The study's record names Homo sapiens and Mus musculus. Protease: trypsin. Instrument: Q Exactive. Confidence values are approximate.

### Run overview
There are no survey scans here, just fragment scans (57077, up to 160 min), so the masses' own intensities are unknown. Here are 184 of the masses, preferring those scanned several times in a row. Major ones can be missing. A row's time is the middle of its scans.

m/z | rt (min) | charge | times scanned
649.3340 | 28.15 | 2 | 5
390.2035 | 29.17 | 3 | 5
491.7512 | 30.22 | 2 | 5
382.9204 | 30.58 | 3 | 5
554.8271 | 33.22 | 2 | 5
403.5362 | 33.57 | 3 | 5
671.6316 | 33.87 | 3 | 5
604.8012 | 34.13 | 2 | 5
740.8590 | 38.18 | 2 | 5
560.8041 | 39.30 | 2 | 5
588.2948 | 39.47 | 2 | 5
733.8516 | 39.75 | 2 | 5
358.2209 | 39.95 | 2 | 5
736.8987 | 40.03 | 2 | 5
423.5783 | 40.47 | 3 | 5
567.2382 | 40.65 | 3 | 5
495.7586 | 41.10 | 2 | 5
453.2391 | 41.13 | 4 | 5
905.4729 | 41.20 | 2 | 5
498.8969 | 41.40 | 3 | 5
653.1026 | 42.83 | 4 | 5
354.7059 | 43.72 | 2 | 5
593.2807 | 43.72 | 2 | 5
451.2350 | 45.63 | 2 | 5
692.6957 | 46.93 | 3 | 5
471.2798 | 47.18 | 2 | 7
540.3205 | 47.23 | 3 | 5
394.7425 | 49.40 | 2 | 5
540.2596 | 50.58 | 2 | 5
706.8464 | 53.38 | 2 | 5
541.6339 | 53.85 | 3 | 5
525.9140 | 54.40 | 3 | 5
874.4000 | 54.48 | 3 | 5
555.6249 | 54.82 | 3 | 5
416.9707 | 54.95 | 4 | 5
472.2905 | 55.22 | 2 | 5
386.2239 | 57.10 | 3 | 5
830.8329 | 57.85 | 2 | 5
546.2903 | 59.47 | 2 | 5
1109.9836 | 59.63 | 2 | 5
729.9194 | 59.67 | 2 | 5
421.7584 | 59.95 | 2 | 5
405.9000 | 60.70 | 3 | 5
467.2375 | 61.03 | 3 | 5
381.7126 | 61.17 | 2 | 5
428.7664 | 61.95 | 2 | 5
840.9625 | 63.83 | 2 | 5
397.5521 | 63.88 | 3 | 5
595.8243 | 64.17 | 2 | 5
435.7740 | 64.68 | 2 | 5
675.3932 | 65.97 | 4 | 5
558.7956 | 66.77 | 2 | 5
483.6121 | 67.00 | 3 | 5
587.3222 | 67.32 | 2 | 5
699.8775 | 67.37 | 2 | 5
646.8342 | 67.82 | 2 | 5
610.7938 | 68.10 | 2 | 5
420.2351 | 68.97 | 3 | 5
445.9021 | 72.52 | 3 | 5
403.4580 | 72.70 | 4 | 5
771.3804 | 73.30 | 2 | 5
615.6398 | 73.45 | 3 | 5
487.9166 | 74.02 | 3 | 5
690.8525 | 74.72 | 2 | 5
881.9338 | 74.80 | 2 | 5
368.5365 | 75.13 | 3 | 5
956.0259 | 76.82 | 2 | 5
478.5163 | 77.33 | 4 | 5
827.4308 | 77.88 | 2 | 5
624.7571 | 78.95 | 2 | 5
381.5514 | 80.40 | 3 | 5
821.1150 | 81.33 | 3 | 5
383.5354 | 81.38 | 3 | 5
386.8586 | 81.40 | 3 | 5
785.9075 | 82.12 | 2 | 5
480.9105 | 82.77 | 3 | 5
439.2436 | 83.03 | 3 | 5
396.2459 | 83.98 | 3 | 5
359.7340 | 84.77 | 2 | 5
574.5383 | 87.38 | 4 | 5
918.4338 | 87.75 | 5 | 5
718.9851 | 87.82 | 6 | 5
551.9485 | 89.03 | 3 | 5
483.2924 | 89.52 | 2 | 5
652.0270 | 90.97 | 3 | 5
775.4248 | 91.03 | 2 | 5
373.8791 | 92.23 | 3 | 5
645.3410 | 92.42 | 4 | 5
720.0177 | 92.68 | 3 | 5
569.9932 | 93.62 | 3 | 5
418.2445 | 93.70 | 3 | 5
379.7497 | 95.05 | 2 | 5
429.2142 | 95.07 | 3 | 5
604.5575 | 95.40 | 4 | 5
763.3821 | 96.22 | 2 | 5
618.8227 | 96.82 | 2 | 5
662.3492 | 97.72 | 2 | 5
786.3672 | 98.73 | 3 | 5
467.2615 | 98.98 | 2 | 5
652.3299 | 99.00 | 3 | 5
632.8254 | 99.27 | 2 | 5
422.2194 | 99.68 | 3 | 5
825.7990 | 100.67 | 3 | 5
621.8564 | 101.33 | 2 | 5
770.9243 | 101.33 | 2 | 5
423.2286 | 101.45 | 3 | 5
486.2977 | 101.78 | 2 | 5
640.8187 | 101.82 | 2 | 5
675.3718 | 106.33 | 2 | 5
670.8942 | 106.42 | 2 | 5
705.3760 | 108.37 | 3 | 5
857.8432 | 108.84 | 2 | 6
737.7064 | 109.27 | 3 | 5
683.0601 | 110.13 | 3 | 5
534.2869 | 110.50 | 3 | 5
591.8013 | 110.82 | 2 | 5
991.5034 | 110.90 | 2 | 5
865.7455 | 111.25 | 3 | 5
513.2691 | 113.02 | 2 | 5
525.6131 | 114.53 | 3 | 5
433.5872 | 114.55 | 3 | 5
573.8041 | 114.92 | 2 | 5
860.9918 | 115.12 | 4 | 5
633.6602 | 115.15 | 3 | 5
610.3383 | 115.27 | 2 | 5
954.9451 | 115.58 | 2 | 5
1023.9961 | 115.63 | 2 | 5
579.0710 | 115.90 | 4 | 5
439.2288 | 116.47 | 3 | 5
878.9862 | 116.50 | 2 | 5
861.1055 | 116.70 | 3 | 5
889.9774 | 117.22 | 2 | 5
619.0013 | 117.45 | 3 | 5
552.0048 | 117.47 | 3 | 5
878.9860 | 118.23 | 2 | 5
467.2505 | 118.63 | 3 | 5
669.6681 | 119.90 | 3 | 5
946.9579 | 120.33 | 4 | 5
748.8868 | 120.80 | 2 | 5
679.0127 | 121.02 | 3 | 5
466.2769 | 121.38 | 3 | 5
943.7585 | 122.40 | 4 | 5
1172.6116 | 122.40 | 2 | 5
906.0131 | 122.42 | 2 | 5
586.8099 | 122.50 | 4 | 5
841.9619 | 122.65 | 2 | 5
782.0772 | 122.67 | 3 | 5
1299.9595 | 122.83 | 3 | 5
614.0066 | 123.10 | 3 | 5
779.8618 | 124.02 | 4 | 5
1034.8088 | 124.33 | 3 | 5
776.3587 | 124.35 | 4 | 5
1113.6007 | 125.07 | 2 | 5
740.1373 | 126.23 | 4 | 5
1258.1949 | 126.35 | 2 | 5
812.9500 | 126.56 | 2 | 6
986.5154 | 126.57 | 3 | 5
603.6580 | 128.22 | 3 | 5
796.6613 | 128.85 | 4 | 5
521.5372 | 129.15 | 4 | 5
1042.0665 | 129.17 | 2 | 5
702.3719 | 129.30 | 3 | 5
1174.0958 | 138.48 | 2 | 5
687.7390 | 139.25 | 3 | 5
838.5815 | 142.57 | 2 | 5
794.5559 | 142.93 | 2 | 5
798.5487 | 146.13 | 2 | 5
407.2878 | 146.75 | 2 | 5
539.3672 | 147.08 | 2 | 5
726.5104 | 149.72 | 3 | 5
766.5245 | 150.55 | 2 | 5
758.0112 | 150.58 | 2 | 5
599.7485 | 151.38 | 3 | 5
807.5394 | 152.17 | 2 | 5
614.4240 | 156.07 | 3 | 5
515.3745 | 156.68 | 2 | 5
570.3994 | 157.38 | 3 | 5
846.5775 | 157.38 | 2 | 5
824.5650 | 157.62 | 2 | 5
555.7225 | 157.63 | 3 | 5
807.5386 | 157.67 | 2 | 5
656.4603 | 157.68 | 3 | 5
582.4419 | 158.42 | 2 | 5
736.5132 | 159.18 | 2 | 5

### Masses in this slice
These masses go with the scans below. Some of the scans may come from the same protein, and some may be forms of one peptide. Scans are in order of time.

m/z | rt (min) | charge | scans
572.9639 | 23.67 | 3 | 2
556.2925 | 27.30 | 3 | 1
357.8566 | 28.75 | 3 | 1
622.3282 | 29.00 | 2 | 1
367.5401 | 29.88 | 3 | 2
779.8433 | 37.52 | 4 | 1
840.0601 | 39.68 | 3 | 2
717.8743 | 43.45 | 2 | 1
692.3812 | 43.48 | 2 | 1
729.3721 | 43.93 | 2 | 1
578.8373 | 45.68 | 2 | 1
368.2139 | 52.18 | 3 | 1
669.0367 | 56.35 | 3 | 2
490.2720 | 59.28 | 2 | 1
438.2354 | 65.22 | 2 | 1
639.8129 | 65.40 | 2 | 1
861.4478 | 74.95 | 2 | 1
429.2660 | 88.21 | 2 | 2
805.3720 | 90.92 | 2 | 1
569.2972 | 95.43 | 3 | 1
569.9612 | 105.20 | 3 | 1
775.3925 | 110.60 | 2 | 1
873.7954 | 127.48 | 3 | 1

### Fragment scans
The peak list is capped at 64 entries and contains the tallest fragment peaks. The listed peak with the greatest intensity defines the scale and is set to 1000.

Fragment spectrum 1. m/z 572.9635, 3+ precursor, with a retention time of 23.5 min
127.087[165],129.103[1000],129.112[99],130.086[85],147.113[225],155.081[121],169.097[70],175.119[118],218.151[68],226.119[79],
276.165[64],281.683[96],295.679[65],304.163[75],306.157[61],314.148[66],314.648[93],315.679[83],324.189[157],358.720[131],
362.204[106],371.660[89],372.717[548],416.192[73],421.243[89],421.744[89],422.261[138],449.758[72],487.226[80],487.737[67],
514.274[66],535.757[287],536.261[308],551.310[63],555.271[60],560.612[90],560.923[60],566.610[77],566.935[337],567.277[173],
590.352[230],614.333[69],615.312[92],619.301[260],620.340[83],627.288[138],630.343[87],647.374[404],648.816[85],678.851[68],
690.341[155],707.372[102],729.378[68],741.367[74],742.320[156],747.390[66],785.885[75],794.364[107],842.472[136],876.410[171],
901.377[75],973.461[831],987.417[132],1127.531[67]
Rank 1: KRHPAGPPGEAQEGSAK
ID confidence: 99%
Source protein: LLGL scribble cell polarity complex component 2 (LLGL2, Q6P1M3)
Fragment ions: int. GP-CO = 127.087; y_1-H2O = 129.103; Imm-R = 129.112; y_1-NH3 = 130.086; y_1 = 147.113; int. GP = 155.081; int. PA = 169.097; y_2 = 218.151; int. PAG = 226.119; b_5++ = 295.679; int. HPA = 306.157; b_6-NH3++ = 315.679; b_6++ = 324.189; y_4 = 362.204; b_7++ = 372.717; b_8++ = 421.243; b_8++ M+1 = 421.744; b_3 = 422.261; b_9++ = 449.758; y_10++ = 487.226; b_10++ = 514.274; y_11++ = 535.757; y_11++ M+1 = 536.261; y_12-H2O++ = 555.271; b_5 = 590.352; y_6 = 619.301; b_6-NH3 = 630.343; b_6 = 647.374; y_7 = 690.341; b_15-H2O++ = 741.367; b_16++ = 785.885; y_9 = 876.410; y_10 = 973.461; y_12 = 1127.531

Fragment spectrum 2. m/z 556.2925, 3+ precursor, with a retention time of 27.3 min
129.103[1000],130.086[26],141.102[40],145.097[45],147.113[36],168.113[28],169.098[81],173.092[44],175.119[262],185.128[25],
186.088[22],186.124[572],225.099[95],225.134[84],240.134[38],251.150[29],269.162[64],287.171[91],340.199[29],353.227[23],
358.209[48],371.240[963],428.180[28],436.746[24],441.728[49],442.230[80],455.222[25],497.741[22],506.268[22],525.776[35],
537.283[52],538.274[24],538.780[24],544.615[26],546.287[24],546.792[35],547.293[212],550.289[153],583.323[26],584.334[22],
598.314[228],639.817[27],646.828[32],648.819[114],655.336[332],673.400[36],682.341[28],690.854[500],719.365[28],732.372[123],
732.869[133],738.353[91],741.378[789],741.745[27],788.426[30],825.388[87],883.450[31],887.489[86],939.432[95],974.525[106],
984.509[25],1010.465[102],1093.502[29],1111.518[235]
Rank 1: GKTANSPGSGARPDPVR
ID confidence: 99%
Source protein: Probable ATP-dependent RNA helicase DDX10 (DDX10, Q13206)
Fragment ions: int. TA-CO = 145.097; b_2-H2O = 168.113; b_2-NH3 = 169.098; int. TA = 173.092; y_1 = 175.119; int. AN = 186.088; b_2 = 186.124; b_3-H2O = 269.162; b_3 = 287.171; b_4-H2O = 340.199; y_3-H2O = 353.227; b_4 = 358.209; y_3 = 371.240; b_5-NH3 = 455.222; y_10++ = 506.268; y_16+++ = 537.283; y_11-NH3++ = 546.287; precursor-H2O+++ = 550.289; y_5 = 583.323; y_12++ = 598.314; b_14-H2O++ = 639.817; y_13-NH3++ = 646.828; b_14++ = 648.819; y_13++ = 655.336; y_14-NH3++ = 682.341; y_14++ = 690.854; y_15-H2O++ = 732.372; y_15-NH3++ = 732.869; y_15++ = 741.378

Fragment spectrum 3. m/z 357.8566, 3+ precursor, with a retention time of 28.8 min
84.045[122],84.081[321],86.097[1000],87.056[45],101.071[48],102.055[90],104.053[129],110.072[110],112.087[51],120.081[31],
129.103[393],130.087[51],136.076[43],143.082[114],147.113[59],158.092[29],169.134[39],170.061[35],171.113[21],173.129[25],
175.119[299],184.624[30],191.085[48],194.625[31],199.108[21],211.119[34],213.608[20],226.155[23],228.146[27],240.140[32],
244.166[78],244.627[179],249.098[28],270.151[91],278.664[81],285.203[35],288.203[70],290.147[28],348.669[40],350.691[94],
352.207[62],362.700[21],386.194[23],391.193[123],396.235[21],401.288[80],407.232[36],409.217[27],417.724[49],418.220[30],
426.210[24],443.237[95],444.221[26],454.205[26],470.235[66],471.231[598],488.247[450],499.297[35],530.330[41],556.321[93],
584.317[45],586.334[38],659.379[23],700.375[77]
Rank 1: ARENIPTDR
ID confidence: 99%
Source protein: Pre-mRNA-processing factor 6 (PRPF6, O94906)
Fragment ions: Imm-E-H2O = 84.045; Imm-L/I = 86.097; Imm-N = 87.056; Imm-E = 102.055; Imm-R-NH3 = 112.087; y_1-NH3 = 158.092; int. PT-CO = 171.113; y_1 = 175.119; int. PT = 199.108; b_2-NH3 = 211.119; b_2 = 228.146; y_4++ = 244.627; y_2 = 290.147; y_3 = 391.193; a_4 = 443.237; b_4-NH3 = 454.205; y_4-H2O = 470.235; b_4 = 471.231; y_4 = 488.247; a_5 = 556.321; b_5 = 584.317

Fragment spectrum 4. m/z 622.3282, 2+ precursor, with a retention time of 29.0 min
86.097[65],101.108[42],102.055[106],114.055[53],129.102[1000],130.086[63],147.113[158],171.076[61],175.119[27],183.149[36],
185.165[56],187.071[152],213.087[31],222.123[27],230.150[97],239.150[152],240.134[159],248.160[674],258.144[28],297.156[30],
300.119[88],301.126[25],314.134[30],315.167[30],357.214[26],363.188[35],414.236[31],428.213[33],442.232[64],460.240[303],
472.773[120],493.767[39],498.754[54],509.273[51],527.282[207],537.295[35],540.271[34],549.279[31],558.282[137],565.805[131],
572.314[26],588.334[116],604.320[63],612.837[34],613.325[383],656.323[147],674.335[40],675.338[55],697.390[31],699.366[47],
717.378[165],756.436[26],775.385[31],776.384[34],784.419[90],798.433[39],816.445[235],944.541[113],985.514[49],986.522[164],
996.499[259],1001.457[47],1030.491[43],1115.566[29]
Rank 1: (ac)-AGEKVEKPDTK
ID confidence: 99%
Source protein: Large ribosomal subunit protein eL6 (RPL6, Q02878)
Fragment ions: Imm-K = 101.108; Imm-E = 102.055; b_1 = 114.055; y_1-H2O = 129.102; y_1-NH3 = 130.086; y_1 = 147.113; b_2 = 171.076; int. GE = 187.071; int. PD = 213.087; y_2-H2O = 230.150; int. EK-H2O = 240.134; y_2 = 248.160; int. EK = 258.144; int. GEK-H2O = 297.156; b_3 = 300.119; int. PDT = 314.134; int. GEK = 315.167; int. EKV = 357.214; y_3 = 363.188; int. GEKV = 414.236; b_4 = 428.213; y_4-H2O = 442.232; y_4 = 460.240; y_8++ = 472.773; b_9++ = 498.754; b_5-H2O = 509.273; b_5 = 527.282; y_9++ = 537.295; b_10-H2O++ = 540.271; b_10++ = 549.279; y_10++ = 565.805; y_5 = 588.334; precursor-H2O++ = 613.325; b_6 = 656.323; y_6-H2O = 699.366; y_6 = 717.378; b_7 = 784.419; y_7-H2O = 798.433; y_7 = 816.445; y_8 = 944.541; b_9 = 996.499

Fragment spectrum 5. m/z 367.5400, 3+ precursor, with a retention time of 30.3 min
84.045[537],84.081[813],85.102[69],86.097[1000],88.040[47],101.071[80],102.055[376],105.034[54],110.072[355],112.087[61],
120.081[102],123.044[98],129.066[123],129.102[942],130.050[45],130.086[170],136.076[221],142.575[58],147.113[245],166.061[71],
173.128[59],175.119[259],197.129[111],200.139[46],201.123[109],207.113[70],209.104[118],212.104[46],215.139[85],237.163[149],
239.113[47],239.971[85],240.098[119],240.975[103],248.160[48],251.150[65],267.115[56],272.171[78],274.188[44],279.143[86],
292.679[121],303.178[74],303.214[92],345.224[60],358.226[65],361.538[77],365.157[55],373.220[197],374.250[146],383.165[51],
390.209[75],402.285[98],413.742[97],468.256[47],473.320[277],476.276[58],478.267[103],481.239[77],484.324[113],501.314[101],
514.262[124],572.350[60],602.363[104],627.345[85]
Rank 1: QQELEAVRK
ID confidence: 99%
Source protein: Switch-associated protein 70 (SWAP70, Q9UH65)
Fragment ions: Imm-E-H2O = 84.045; Imm-K-NH3 = 84.081; Imm-L/I = 86.097; a_1 = 101.071; Imm-E = 102.055; Imm-R-NH3 = 112.087; y_1-H2O = 129.102; y_1-NH3 = 130.086; y_1 = 147.113; y_4++ = 237.163; b_2-H2O = 239.113; b_2-NH3 = 240.098; y_5-H2O++ = 292.679; y_2 = 303.214; y_6++ = 358.226; precursor-H2O+++ = 361.538; y_3 = 402.285; y_7-H2O++ = 413.742; y_4 = 473.320; y_8-NH3++ = 478.267; b_4-H2O = 481.239; y_5 = 602.363

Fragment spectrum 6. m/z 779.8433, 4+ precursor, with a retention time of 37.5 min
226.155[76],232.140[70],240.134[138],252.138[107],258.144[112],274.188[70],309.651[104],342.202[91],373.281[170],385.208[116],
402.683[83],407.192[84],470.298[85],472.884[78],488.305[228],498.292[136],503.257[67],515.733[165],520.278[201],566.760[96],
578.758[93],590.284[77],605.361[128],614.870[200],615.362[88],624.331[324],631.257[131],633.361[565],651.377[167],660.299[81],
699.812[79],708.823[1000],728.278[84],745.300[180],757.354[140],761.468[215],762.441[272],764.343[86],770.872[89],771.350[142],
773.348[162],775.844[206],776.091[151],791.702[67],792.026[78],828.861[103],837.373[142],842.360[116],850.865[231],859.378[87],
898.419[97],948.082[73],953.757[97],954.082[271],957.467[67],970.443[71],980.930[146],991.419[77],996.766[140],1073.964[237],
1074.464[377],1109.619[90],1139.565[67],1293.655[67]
Rank 1: LETVDPGGGGSWGADQEAPDPNSLSPSPQGR with a calcium ion in place of two protons (+37.947 Da) (unlocalised)
ID confidence: 30%
Source protein: Phosphatidylinositol 4,5-bisphosphate 5-phosphatase A (Inpp5j, P59644, Mus musculus), if the peptide is right
Fragment ions: y_2 = 232.140; y_16-NH3++ = 850.865; y_16++ = 859.378; b_11 = 970.443; y_19++ = 980.930; y_20++ = 1073.964; y_20++ M+1 = 1074.464; y_11 = 1139.565

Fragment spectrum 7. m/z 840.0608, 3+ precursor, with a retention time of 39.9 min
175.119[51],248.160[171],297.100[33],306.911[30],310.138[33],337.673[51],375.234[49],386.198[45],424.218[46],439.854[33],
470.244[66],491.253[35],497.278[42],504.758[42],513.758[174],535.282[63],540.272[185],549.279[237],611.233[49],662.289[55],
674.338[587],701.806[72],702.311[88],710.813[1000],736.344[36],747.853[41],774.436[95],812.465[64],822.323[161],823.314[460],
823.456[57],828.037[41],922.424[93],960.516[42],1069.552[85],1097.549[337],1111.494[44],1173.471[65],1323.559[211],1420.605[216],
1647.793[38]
Rank 1: no peptide assigned

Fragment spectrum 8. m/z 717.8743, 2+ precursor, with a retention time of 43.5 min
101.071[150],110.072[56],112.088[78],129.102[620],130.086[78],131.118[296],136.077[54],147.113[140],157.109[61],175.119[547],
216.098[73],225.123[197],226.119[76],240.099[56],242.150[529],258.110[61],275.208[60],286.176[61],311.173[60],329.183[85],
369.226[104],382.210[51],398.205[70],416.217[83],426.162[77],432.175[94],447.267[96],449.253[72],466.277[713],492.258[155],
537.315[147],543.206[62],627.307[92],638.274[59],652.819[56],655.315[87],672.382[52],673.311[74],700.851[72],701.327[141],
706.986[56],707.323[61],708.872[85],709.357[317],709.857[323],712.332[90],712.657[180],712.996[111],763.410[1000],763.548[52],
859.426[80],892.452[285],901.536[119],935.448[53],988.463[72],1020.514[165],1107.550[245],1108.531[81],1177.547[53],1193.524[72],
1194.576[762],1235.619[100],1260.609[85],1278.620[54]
Rank 1: RMSLIEEEGSKR
ID confidence: 90%
Source protein: Glycogen phosphorylase, liver form (PYGL, P06737)
Fragment ions: y_1 = 175.119; y_4 = 447.267; precursor-NH3++ = 709.357; precursor-NH3++ M+1 = 709.857; b_7 = 859.426; b_8 = 988.463; b_11 = 1260.609; y_11 = 1278.620

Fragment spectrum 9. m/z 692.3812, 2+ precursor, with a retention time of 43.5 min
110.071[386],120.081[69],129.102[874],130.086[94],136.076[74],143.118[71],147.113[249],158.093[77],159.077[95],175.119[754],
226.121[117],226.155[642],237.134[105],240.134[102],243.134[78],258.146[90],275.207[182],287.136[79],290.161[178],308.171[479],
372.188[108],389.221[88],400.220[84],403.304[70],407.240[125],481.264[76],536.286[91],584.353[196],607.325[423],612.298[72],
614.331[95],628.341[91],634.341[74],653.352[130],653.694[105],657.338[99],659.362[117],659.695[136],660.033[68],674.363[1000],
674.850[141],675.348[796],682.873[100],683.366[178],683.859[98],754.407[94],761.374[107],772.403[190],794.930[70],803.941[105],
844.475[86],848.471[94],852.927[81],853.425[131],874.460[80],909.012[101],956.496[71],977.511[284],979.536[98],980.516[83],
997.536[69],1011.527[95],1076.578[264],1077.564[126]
Rank 1: GIHVETLETEKK
ID confidence: 99%
Source protein: Poly(A)-specific ribonuclease PARN (PARN, O95453)
Fragment ions: Imm-H = 110.071; y_1-H2O = 129.102; y_1-NH3 = 130.086; a_2 = 143.118; y_1 = 147.113; y_2 = 275.207; b_3-H2O = 290.161; b_3 = 308.171; b_4 = 407.240; b_5 = 536.286; y_10++ = 607.325; y_5 = 634.341; precursor-H2O++ = 683.366; precursor-NH3++ = 683.859; y_7 = 848.471; y_8 = 977.511; b_9 = 980.516; y_9 = 1076.578

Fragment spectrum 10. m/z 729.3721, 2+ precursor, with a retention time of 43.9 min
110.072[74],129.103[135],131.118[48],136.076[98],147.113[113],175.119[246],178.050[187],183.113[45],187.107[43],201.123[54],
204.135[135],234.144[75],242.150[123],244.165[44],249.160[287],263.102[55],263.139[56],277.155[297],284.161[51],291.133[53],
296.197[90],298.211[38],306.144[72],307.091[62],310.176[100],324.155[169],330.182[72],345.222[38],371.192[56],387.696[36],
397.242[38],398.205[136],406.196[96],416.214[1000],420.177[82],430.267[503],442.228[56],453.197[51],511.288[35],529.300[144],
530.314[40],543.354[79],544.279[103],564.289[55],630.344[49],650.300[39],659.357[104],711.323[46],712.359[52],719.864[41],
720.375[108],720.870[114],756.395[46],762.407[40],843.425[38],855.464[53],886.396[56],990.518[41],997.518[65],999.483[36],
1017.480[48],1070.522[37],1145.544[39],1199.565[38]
Rank 1: LQEALEDERQAR
ID confidence: 99%
Source protein: Switch-associated protein 70 (SWAP70, Q9UH65)
Fragment ions: y_1 = 175.119; b_2 = 242.150; b_3 = 371.192; y_6++ = 387.696; b_4 = 442.228; y_4 = 530.314; y_9++ = 544.279; y_5 = 659.357; precursor-H2O++ = 720.375; precursor-H2O++ M+1 = 720.870; y_7-NH3 = 886.396; y_8-NH3 = 999.483; y_9-NH3 = 1070.522; y_10-NH3 = 1199.565

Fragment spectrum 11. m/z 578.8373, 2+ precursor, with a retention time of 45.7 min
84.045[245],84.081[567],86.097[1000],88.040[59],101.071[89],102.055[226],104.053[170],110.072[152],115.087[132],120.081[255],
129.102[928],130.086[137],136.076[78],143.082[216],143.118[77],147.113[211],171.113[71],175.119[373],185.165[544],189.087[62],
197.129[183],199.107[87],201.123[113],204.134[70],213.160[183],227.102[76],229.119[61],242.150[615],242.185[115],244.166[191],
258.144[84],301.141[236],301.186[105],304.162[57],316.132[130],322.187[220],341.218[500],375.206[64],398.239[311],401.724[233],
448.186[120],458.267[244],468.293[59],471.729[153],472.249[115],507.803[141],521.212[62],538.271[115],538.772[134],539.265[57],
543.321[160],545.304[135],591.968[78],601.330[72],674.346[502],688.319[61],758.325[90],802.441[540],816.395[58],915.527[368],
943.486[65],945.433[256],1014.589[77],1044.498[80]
Rank 1: AAVLKEQLER
ID confidence: 99%
Source protein: Serine/threonine-protein kinase Nek1 (NEK1, Q96PY6)
Fragment ions: Imm-E-H2O = 84.045; Imm-K-NH3 = 84.081; Imm-L/I = 86.097; Imm-Q = 101.071; Imm-E = 102.055; a_2 = 115.087; b_2 = 143.082; y_1 = 175.119; b_3 = 242.150; y_2 = 304.162; y_6++ = 401.724; y_7++ = 458.267; y_8++ = 507.803; y_9++ = 543.321; y_4 = 545.304; y_5 = 674.346; y_6 = 802.441; y_7 = 915.527; y_8 = 1014.589
Likely co-fragmented peptide: IVEQDTMPPK [z=2] - y_1 = 147.113; b_2 = 213.160; y_2 = 244.166; y_3 = 341.218; y_7 = 816.395; y_8 = 945.433; y_9 = 1044.498

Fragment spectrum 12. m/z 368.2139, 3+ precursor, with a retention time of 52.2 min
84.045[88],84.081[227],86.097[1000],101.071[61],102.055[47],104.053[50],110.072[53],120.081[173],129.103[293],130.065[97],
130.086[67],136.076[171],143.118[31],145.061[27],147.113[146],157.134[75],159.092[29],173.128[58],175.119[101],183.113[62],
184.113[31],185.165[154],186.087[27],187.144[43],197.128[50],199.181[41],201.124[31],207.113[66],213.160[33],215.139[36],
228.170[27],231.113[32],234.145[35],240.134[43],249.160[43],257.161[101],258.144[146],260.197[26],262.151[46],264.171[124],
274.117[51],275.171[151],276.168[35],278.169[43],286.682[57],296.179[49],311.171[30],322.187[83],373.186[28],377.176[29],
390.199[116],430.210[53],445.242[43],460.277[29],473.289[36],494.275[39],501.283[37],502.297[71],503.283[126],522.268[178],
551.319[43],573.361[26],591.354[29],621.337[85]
Rank 1: VKSWVIDQK
ID confidence: 99%
Source protein: Obg-like ATPase 1 (OLA1, Q9NTK5)
Fragment ions: Imm-Q-NH3 = 84.045; Imm-K-NH3 = 84.081; Imm-L/I = 86.097; Imm-Q = 101.071; y_1-H2O = 129.103; y_1-NH3 = 130.086; y_1 = 147.113; Imm-W = 159.092; b_2 = 228.170; y_2-H2O = 257.161; y_2-NH3 = 258.144; y_2 = 275.171; int. SWV = 373.186; y_3 = 390.199; a_4 = 473.289; b_4 = 501.283; y_4 = 503.283

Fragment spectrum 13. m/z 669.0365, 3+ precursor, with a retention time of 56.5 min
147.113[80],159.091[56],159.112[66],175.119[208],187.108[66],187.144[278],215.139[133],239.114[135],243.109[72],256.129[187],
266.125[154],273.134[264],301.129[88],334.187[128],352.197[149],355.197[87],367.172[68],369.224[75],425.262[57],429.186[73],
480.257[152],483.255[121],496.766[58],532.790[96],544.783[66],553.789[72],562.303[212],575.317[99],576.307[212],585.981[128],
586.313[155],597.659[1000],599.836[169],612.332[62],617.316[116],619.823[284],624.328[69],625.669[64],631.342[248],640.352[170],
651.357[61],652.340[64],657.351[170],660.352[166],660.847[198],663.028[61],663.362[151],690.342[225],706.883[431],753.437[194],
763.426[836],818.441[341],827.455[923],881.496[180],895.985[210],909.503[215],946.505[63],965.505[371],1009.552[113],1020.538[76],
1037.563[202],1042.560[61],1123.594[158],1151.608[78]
Rank 1: ITHQIVDRPGQQTSVIGR
ID confidence: 99%
Source protein: Pescadillo homolog (PES1, O00541)
Fragment ions: int. SV-CO = 159.112; y_1 = 175.119; int. SV = 187.108; a_2 = 187.144; b_2 = 215.139; int. TH = 239.114; int. HQ = 266.125; b_3-H2O = 334.187; b_3 = 352.197; int. THQ = 367.172; b_4 = 480.257; y_16+++ = 597.659; y_11++ = 599.836; y_17+++ = 631.342; y_12++ = 657.351; precursor-H2O+++ = 663.028; precursor-NH3+++ = 663.362; y_13++ = 706.883; y_14++ = 763.426; y_15++ = 827.455; y_16++ = 895.985; y_17++ = 946.505; y_10 = 1042.560

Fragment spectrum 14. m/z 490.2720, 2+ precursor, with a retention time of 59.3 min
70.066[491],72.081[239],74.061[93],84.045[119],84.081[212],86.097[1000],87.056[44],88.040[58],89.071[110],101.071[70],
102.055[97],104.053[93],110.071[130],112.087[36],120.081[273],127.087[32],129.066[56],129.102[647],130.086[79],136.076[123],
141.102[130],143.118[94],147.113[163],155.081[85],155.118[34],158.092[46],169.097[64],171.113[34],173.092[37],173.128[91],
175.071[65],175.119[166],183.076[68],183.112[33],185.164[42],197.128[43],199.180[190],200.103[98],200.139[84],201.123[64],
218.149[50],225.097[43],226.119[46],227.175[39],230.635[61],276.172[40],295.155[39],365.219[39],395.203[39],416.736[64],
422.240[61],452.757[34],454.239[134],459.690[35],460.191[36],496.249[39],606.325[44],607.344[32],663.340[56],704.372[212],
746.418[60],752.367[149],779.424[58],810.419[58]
Rank 1: AQTAELFAK as its M+1 isotope
ID confidence: 75%
Also possible: KFIEWTR (prob. 15%)
Another sequence also explains some of the peaks.
Fragment ions for the leading candidate: Imm-T = 74.061; Imm-E-H2O = 84.045; Imm-K-NH3 = 84.081; Imm-L/I = 86.097; Imm-Q = 101.071; Imm-E = 102.055; Imm-F = 120.081; y_1-H2O = 129.102; y_1-NH3 = 130.086; y_1 = 147.113; b_2-NH3 = 183.076; b_2 = 200.103; y_2-H2O = 200.139; y_2-NH3 = 201.123; y_2 = 218.149; y_3 = 365.219; y_5 = 607.344; y_7 = 779.424

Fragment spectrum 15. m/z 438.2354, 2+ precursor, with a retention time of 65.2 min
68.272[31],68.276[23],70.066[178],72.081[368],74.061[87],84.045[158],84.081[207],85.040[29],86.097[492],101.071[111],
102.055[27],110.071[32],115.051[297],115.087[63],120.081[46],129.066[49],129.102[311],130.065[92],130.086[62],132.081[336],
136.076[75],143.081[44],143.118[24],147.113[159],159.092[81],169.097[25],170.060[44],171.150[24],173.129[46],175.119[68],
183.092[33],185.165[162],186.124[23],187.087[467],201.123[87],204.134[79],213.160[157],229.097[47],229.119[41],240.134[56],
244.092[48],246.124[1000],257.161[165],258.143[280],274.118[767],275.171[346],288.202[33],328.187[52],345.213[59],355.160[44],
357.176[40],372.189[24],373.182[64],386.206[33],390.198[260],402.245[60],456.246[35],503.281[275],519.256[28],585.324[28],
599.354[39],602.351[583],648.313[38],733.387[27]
Against scan 12, the neutral mass is about 227.16 Da lighter. Recurring here: that scan's y_1, y_2, y_3 and y_4. Shifted by that mass: that scan's b_4 to 274.118 (b_2 here).
Rank 1: SWVIDQK
ID confidence: 99%
Source protein: Obg-like ATPase 1 (OLA1, Q9NTK5)
Fragment ions: Imm-V = 72.081; Imm-Q-NH3 = 84.045; Imm-K-NH3 = 84.081; Imm-L/I = 86.097; Imm-Q = 101.071; y_1-H2O = 129.102; y_1-NH3 = 130.086; y_1 = 147.113; Imm-W = 159.092; int. VI-CO = 185.165; int. ID-CO = 201.123; int. VI = 213.160; int. ID = 229.119; int. DQ = 244.092; a_2 = 246.124; y_2-H2O = 257.161; y_2-NH3 = 258.143; b_2 = 274.118; y_2 = 275.171; int. VID = 328.187; int. IDQ = 357.176; y_3-H2O = 372.189; y_6-NH3++ = 386.206; y_3 = 390.198; int. VIDQ = 456.246; y_4 = 503.281; y_5-NH3 = 585.324; y_5 = 602.351

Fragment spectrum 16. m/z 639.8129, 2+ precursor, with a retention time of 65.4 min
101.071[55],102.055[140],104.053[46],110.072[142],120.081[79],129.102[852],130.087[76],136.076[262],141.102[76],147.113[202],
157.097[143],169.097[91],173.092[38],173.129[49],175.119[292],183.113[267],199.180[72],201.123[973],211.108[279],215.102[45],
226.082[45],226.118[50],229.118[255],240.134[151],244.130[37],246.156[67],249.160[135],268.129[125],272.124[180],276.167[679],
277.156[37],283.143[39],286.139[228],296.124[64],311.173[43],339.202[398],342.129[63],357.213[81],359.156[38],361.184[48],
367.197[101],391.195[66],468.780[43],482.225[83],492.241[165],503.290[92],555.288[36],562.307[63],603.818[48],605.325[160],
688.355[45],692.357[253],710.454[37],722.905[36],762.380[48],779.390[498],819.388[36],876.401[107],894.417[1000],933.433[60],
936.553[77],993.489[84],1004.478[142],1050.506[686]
Rank 1: EVGVDSSLTDTR
ID confidence: 99%
Source protein: Serine/threonine-protein kinase Nek1 (NEK1, Q96PY6)
Fragment ions: a_1 = 102.055; int. VG-CO = 129.102; int. VG = 157.097; y_1 = 175.119; a_2 = 201.123; b_2-H2O = 211.108; int. VD = 215.102; b_2 = 229.118; b_3-H2O = 268.129; int. GVD = 272.124; y_2 = 276.167; b_3 = 286.139; int. GVDS = 359.156; b_4-H2O = 367.197; y_3 = 391.195; b_5-H2O = 482.225; y_4 = 492.241; y_5 = 605.325; y_6 = 692.357; y_7 = 779.390; y_8-H2O = 876.401; y_8 = 894.417; y_9 = 993.489; y_10 = 1050.506

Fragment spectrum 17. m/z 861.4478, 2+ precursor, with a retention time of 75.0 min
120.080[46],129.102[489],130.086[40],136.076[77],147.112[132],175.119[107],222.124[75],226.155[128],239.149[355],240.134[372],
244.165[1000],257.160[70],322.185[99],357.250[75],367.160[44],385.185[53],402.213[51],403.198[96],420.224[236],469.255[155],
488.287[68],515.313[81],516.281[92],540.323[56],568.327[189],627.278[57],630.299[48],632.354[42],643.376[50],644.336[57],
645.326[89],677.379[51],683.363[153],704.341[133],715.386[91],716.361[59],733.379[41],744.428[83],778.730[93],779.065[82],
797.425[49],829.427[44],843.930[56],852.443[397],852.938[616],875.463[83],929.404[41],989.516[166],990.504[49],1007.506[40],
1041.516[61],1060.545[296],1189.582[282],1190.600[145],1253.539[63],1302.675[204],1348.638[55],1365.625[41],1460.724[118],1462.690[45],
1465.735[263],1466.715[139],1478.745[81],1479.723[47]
Rank 1: QKYLEANMTQSALPK
ID confidence: 99%
Source protein: Obg-like ATPase 1 (OLA1, Q9NTK5)
Fragment ions: y_1-H2O = 129.102; y_1-NH3 = 130.086; Imm-Y = 136.076; y_1 = 147.112; y_2-H2O = 226.155; b_2-H2O = 239.149; b_2-NH3 = 240.134; y_2 = 244.165; b_2 = 257.160; y_3 = 357.250; b_3-H2O = 402.213; b_3-NH3 = 403.198; b_3 = 420.224; y_5 = 515.313; b_4-NH3 = 516.281; y_6 = 643.376; b_5-H2O = 644.336; b_5-NH3 = 645.326; b_6-H2O = 715.386; b_6-NH3 = 716.361; b_6 = 733.379; y_7 = 744.428; y_14++ = 797.425; b_7-H2O = 829.427; precursor-H2O++ = 852.443; precursor-NH3++ = 852.938; y_8 = 875.463; y_9 = 989.516; y_10 = 1060.545; y_11 = 1189.582; y_12 = 1302.675; b_12-NH3 = 1348.638; b_12 = 1365.625; b_13-H2O = 1460.724; y_13 = 1465.735; b_13 = 1478.745

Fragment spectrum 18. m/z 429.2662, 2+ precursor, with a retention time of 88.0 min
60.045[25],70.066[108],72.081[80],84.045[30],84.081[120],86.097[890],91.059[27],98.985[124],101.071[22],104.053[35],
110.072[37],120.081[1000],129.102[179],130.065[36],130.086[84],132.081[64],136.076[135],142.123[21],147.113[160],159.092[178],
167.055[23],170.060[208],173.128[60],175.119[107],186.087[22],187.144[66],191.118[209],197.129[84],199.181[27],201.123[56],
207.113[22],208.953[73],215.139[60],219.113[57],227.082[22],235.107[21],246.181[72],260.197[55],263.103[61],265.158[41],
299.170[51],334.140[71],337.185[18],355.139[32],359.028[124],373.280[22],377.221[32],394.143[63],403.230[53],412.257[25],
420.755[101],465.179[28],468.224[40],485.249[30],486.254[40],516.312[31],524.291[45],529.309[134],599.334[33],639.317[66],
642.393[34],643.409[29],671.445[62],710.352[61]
Rank 1: WGQIILK
ID confidence: 99%
Source protein: Aminopeptidase B (Rnpep, Q8BMH2, Mus musculus)
Fragment ions: Imm-Q-NH3 = 84.045; Imm-K-NH3 = 84.081; Imm-L/I = 86.097; Imm-Q = 101.071; y_1-H2O = 129.102; y_1-NH3 = 130.086; y_1 = 147.113; Imm-W = 159.092; y_2 = 260.197; int. GQI = 299.170; b_3-NH3 = 355.139; y_3 = 373.280; int. GQII = 412.257; precursor-NH3++ = 420.755; b_4-NH3 = 468.224; b_4 = 485.249; y_6 = 671.445
Likely co-fragmented peptide: FADFMVK [z=2] - b_2 = 219.113; y_2 = 246.181; b_3 = 334.140; y_3 = 377.221; y_4 = 524.291; y_5 = 639.317; y_6 = 710.352

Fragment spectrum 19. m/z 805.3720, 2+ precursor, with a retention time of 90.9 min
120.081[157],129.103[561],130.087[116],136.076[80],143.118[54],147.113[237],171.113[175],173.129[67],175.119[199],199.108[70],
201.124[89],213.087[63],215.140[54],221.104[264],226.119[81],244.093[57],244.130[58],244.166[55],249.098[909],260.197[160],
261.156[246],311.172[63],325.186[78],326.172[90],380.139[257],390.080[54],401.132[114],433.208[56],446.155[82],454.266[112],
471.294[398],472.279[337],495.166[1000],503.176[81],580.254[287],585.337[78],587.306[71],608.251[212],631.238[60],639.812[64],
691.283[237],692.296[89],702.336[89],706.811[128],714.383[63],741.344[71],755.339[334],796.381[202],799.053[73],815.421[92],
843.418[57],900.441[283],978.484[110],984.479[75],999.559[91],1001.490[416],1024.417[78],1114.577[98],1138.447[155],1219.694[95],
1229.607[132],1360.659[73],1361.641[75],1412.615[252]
Rank 1: (pyro)-QHM(ox)NVTGEENPLNK
ID confidence: 90%
Source protein: Aminopeptidase B (Rnpep, Q8BMH2, Mus musculus)
Fragment ions: y_1-H2O = 129.103; y_1-NH3 = 130.087; y_1 = 147.113; a_2 = 221.104; y_2-NH3 = 244.130; b_2 = 249.098; y_2 = 261.156; int. NPL = 325.186; y_4-NH3 = 454.266; y_4 = 471.294; y_5 = 585.337; y_6 = 714.383; y_13-NH3++ = 741.344; y_7 = 843.418; y_8 = 900.441; y_9 = 1001.490; y_12 = 1361.641

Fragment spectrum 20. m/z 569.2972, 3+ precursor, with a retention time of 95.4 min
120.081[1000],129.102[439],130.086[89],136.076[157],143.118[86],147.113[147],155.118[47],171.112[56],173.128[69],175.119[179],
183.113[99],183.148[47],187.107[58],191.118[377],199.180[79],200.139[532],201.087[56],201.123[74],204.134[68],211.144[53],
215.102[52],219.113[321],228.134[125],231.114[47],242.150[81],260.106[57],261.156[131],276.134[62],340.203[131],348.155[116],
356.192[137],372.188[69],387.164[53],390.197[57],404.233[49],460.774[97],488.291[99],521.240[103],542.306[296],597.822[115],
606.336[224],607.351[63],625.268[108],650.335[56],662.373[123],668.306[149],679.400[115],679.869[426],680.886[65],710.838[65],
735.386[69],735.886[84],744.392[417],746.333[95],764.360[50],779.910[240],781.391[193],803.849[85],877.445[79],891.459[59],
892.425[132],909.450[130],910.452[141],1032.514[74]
Rank 1: FAEFQYLQPGPPRR
ID confidence: 99%
Source protein: Cell cycle and apoptosis regulator protein 2 (CCAR2, Q8N163)
Fragment ions: Imm-F = 120.081; Imm-Y = 136.076; y_1 = 175.119; a_2 = 191.118; int. AE = 201.087; b_2 = 219.113; int. LQ = 242.150; int. FQ = 276.134; y_6++ = 340.203; b_3 = 348.155; y_7++ = 404.233; y_8++ = 460.774; y_9++ = 542.306; y_10-NH3++ = 597.822; y_10++ = 606.336; y_6-NH3 = 662.373; y_6 = 679.400; y_11++ = 679.869; y_12-H2O++ = 735.386; y_12-H2O++ M+1 = 735.886; y_12++ = 744.392; y_13++ = 779.910

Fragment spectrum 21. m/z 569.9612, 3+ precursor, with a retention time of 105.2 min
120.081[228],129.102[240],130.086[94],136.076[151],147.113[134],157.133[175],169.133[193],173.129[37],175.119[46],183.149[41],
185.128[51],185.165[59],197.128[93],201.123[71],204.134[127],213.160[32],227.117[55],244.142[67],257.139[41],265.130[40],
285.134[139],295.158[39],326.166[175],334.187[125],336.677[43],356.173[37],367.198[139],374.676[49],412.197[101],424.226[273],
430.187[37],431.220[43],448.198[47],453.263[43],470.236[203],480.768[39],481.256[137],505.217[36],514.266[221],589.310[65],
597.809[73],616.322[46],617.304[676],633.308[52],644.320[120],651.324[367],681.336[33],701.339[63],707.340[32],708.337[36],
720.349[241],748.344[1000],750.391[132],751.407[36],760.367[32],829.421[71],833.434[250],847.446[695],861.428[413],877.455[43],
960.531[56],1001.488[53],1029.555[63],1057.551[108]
Rank 1: SRPEFMLPVHFYGK
ID confidence: 99%
Source protein: Glycogen phosphorylase, liver form (PYGL, P06737)
Fragment ions: Imm-F = 120.081; y_1-H2O = 129.102; y_1-NH3 = 130.086; Imm-Y = 136.076; y_1 = 147.113; int. PV-CO = 169.133; int. PV = 197.128; y_2 = 204.134; b_2 = 244.142; int. HF-CO = 257.139; int. HF = 285.134; y_5++ = 326.166; int. PVH = 334.187; y_3 = 367.198; b_6++ = 374.676; y_7++ = 424.226; b_7++ = 431.220; int. HFY = 448.198; b_4 = 470.236; y_8++ = 480.768; int. PVHF = 481.256; int. HFYG = 505.217; y_4 = 514.266; a_5 = 589.310; b_10++ = 597.809; b_5 = 617.304; int. PVHFY = 644.320; y_5 = 651.324; int. PVHFYG = 701.339; a_6 = 720.349; b_6 = 748.344; y_6 = 750.391; a_7 = 833.434; y_7 = 847.446; b_7 = 861.428; y_8 = 960.531; a_9 = 1029.555; b_9 = 1057.551

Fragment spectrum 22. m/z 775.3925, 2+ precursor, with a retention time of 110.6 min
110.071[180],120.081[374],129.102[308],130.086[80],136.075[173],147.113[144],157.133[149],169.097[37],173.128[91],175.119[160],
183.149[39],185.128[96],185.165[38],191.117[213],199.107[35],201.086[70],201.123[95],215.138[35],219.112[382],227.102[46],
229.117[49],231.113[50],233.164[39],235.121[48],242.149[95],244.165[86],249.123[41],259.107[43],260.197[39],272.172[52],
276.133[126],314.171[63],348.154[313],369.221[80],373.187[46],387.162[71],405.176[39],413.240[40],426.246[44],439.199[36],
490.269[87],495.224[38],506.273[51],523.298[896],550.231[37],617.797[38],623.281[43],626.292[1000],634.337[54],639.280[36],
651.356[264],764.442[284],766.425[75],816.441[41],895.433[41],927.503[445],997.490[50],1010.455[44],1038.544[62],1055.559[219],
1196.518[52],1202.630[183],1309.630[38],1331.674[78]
Relative to scan 20, this peptide measures about 156.10 Da lighter. Shared peaks include that scan's b_2, b_3 and y_1. Shifted by that mass: scan 20's y_6 to 523.298 (y_5 here).
Rank 1: FAEFQYLQPGPPR
ID confidence: 99%
Source protein: Cell cycle and apoptosis regulator protein 2 (CCAR2, Q8N163)
Fragment ions: Imm-F = 120.081; Imm-Y = 136.075; y_1 = 175.119; a_2 = 191.117; int. AE = 201.086; b_2 = 219.112; int. LQ = 242.149; y_2 = 272.172; int. FQ = 276.133; b_3 = 348.154; y_3 = 369.221; int. EFQ = 405.176; y_4 = 426.246; int. FQY = 439.199; b_4 = 495.224; y_5-NH3 = 506.273; y_5 = 523.298; b_5 = 623.281; y_6 = 651.356; y_7 = 764.442; y_8 = 927.503; b_8-NH3 = 1010.455; y_9-NH3 = 1038.544; y_9 = 1055.559; y_10 = 1202.630; y_11 = 1331.674

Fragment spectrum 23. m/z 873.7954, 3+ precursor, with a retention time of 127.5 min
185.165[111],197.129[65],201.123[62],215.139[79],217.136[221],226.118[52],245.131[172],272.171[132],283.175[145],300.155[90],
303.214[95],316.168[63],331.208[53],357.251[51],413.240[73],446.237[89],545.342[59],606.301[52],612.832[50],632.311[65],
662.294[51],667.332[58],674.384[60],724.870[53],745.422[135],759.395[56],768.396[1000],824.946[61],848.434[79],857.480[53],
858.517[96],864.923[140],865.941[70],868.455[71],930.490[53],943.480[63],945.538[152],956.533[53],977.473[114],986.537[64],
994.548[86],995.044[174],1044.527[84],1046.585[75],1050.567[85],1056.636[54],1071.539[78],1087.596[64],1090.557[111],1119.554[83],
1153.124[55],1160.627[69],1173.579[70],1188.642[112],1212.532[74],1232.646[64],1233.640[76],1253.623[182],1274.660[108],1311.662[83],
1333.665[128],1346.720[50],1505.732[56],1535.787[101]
Rank 1: LMASTQPFKDIINNTSLAELEKR
ID confidence: 99%
Source protein: Poly(A)-specific ribonuclease PARN (PARN, O95453)
Fragment ions: a_2 = 217.136; b_2 = 245.131; y_2 = 303.214; b_3 = 316.168; y_4 = 545.342; b_6 = 632.311; y_5 = 674.384; y_6 = 745.422; y_7 = 858.517; y_8 = 945.538; y_17++ = 994.548; y_17++ M+1 = 995.044; y_9 = 1046.585; b_10 = 1119.554; y_10 = 1160.627; b_11 = 1232.646; b_11 M+1 = 1233.640; y_11 = 1274.660

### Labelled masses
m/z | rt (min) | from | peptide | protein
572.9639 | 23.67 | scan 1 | KRHPAGPPGEAQEGSAK | LLGL2
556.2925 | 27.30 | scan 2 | GKTANSPGSGARPDPVR | DDX10
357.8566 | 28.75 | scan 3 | ARENIPTDR | PRPF6
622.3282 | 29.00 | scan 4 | (ac)-AGEKVEKPDTK | RPL6
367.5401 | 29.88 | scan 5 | QQELEAVRK | SWAP70
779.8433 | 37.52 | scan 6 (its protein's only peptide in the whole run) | LETVDPGGGGSWGADQEAPDPNSLSPSPQGR, carrying a calcium ion in place of two protons (+37.947 Da) at an undetermined site (only a guess) | Inpp5j, if the peptide is right (rests on one peptide)
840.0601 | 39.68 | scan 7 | no label | -
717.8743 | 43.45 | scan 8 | RMSLIEEEGSKR | PYGL
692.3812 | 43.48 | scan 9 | GIHVETLETEKK | PARN
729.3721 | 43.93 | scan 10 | LQEALEDERQAR | SWAP70
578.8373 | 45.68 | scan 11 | AAVLKEQLER | NEK1
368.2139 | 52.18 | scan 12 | VKSWVIDQK | OLA1
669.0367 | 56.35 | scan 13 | ITHQIVDRPGQQTSVIGR | PES1
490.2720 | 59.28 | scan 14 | AQTAELFAK as its M+1 isotope (uncertain) | -
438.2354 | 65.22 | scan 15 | SWVIDQK | OLA1
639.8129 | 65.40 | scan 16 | EVGVDSSLTDTR | NEK1
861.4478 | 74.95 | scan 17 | QKYLEANMTQSALPK | OLA1
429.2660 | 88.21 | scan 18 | WGQIILK | Rnpep
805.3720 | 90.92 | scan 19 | (pyro)-QHM(ox)NVTGEENPLNK | Rnpep
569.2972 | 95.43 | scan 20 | FAEFQYLQPGPPRR | CCAR2
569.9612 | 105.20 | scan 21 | SRPEFMLPVHFYGK | PYGL
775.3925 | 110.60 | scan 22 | FAEFQYLQPGPPR | CCAR2
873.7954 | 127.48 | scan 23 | LMASTQPFKDIINNTSLAELEKR | PARN

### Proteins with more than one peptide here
- Scans 5 and 10: 2 peptides of Switch-associated protein 70 (SWAP70, Q9UH65). These scans cover residues 352-360 and 429-440 of its 585 residues.
- Scans 8 and 21: 2 peptides of Glycogen phosphorylase, liver form (PYGL, P06737). These scans cover residues 193-206 and 428-439 of its 847 residues.
- Scans 9 and 23: 2 peptides of Poly(A)-specific ribonuclease PARN (PARN, O95453). These scans cover residues 224-235 and 327-349 of its 639 residues.
- Scans 11 and 16: 2 peptides of Serine/threonine-protein kinase Nek1 (NEK1, Q96PY6). These scans cover residues 616-625 and 682-693 of its 1258 residues.
- Scans 12, 15 and 17: 3 peptides of Obg-like ATPase 1 (OLA1, Q9NTK5). These scans cover residues 189-197 and 280-294 of its 396 residues.
- Scans 18 and 19: 2 peptides of Aminopeptidase B (Rnpep, Q8BMH2, Mus musculus). These scans cover residues 342-355 and 536-542 of its 611 residues.
- Scans 20 and 22: 2 peptides of Cell cycle and apoptosis regulator protein 2 (CCAR2, Q8N163). These scans cover residues 405-418 of its 923 residues.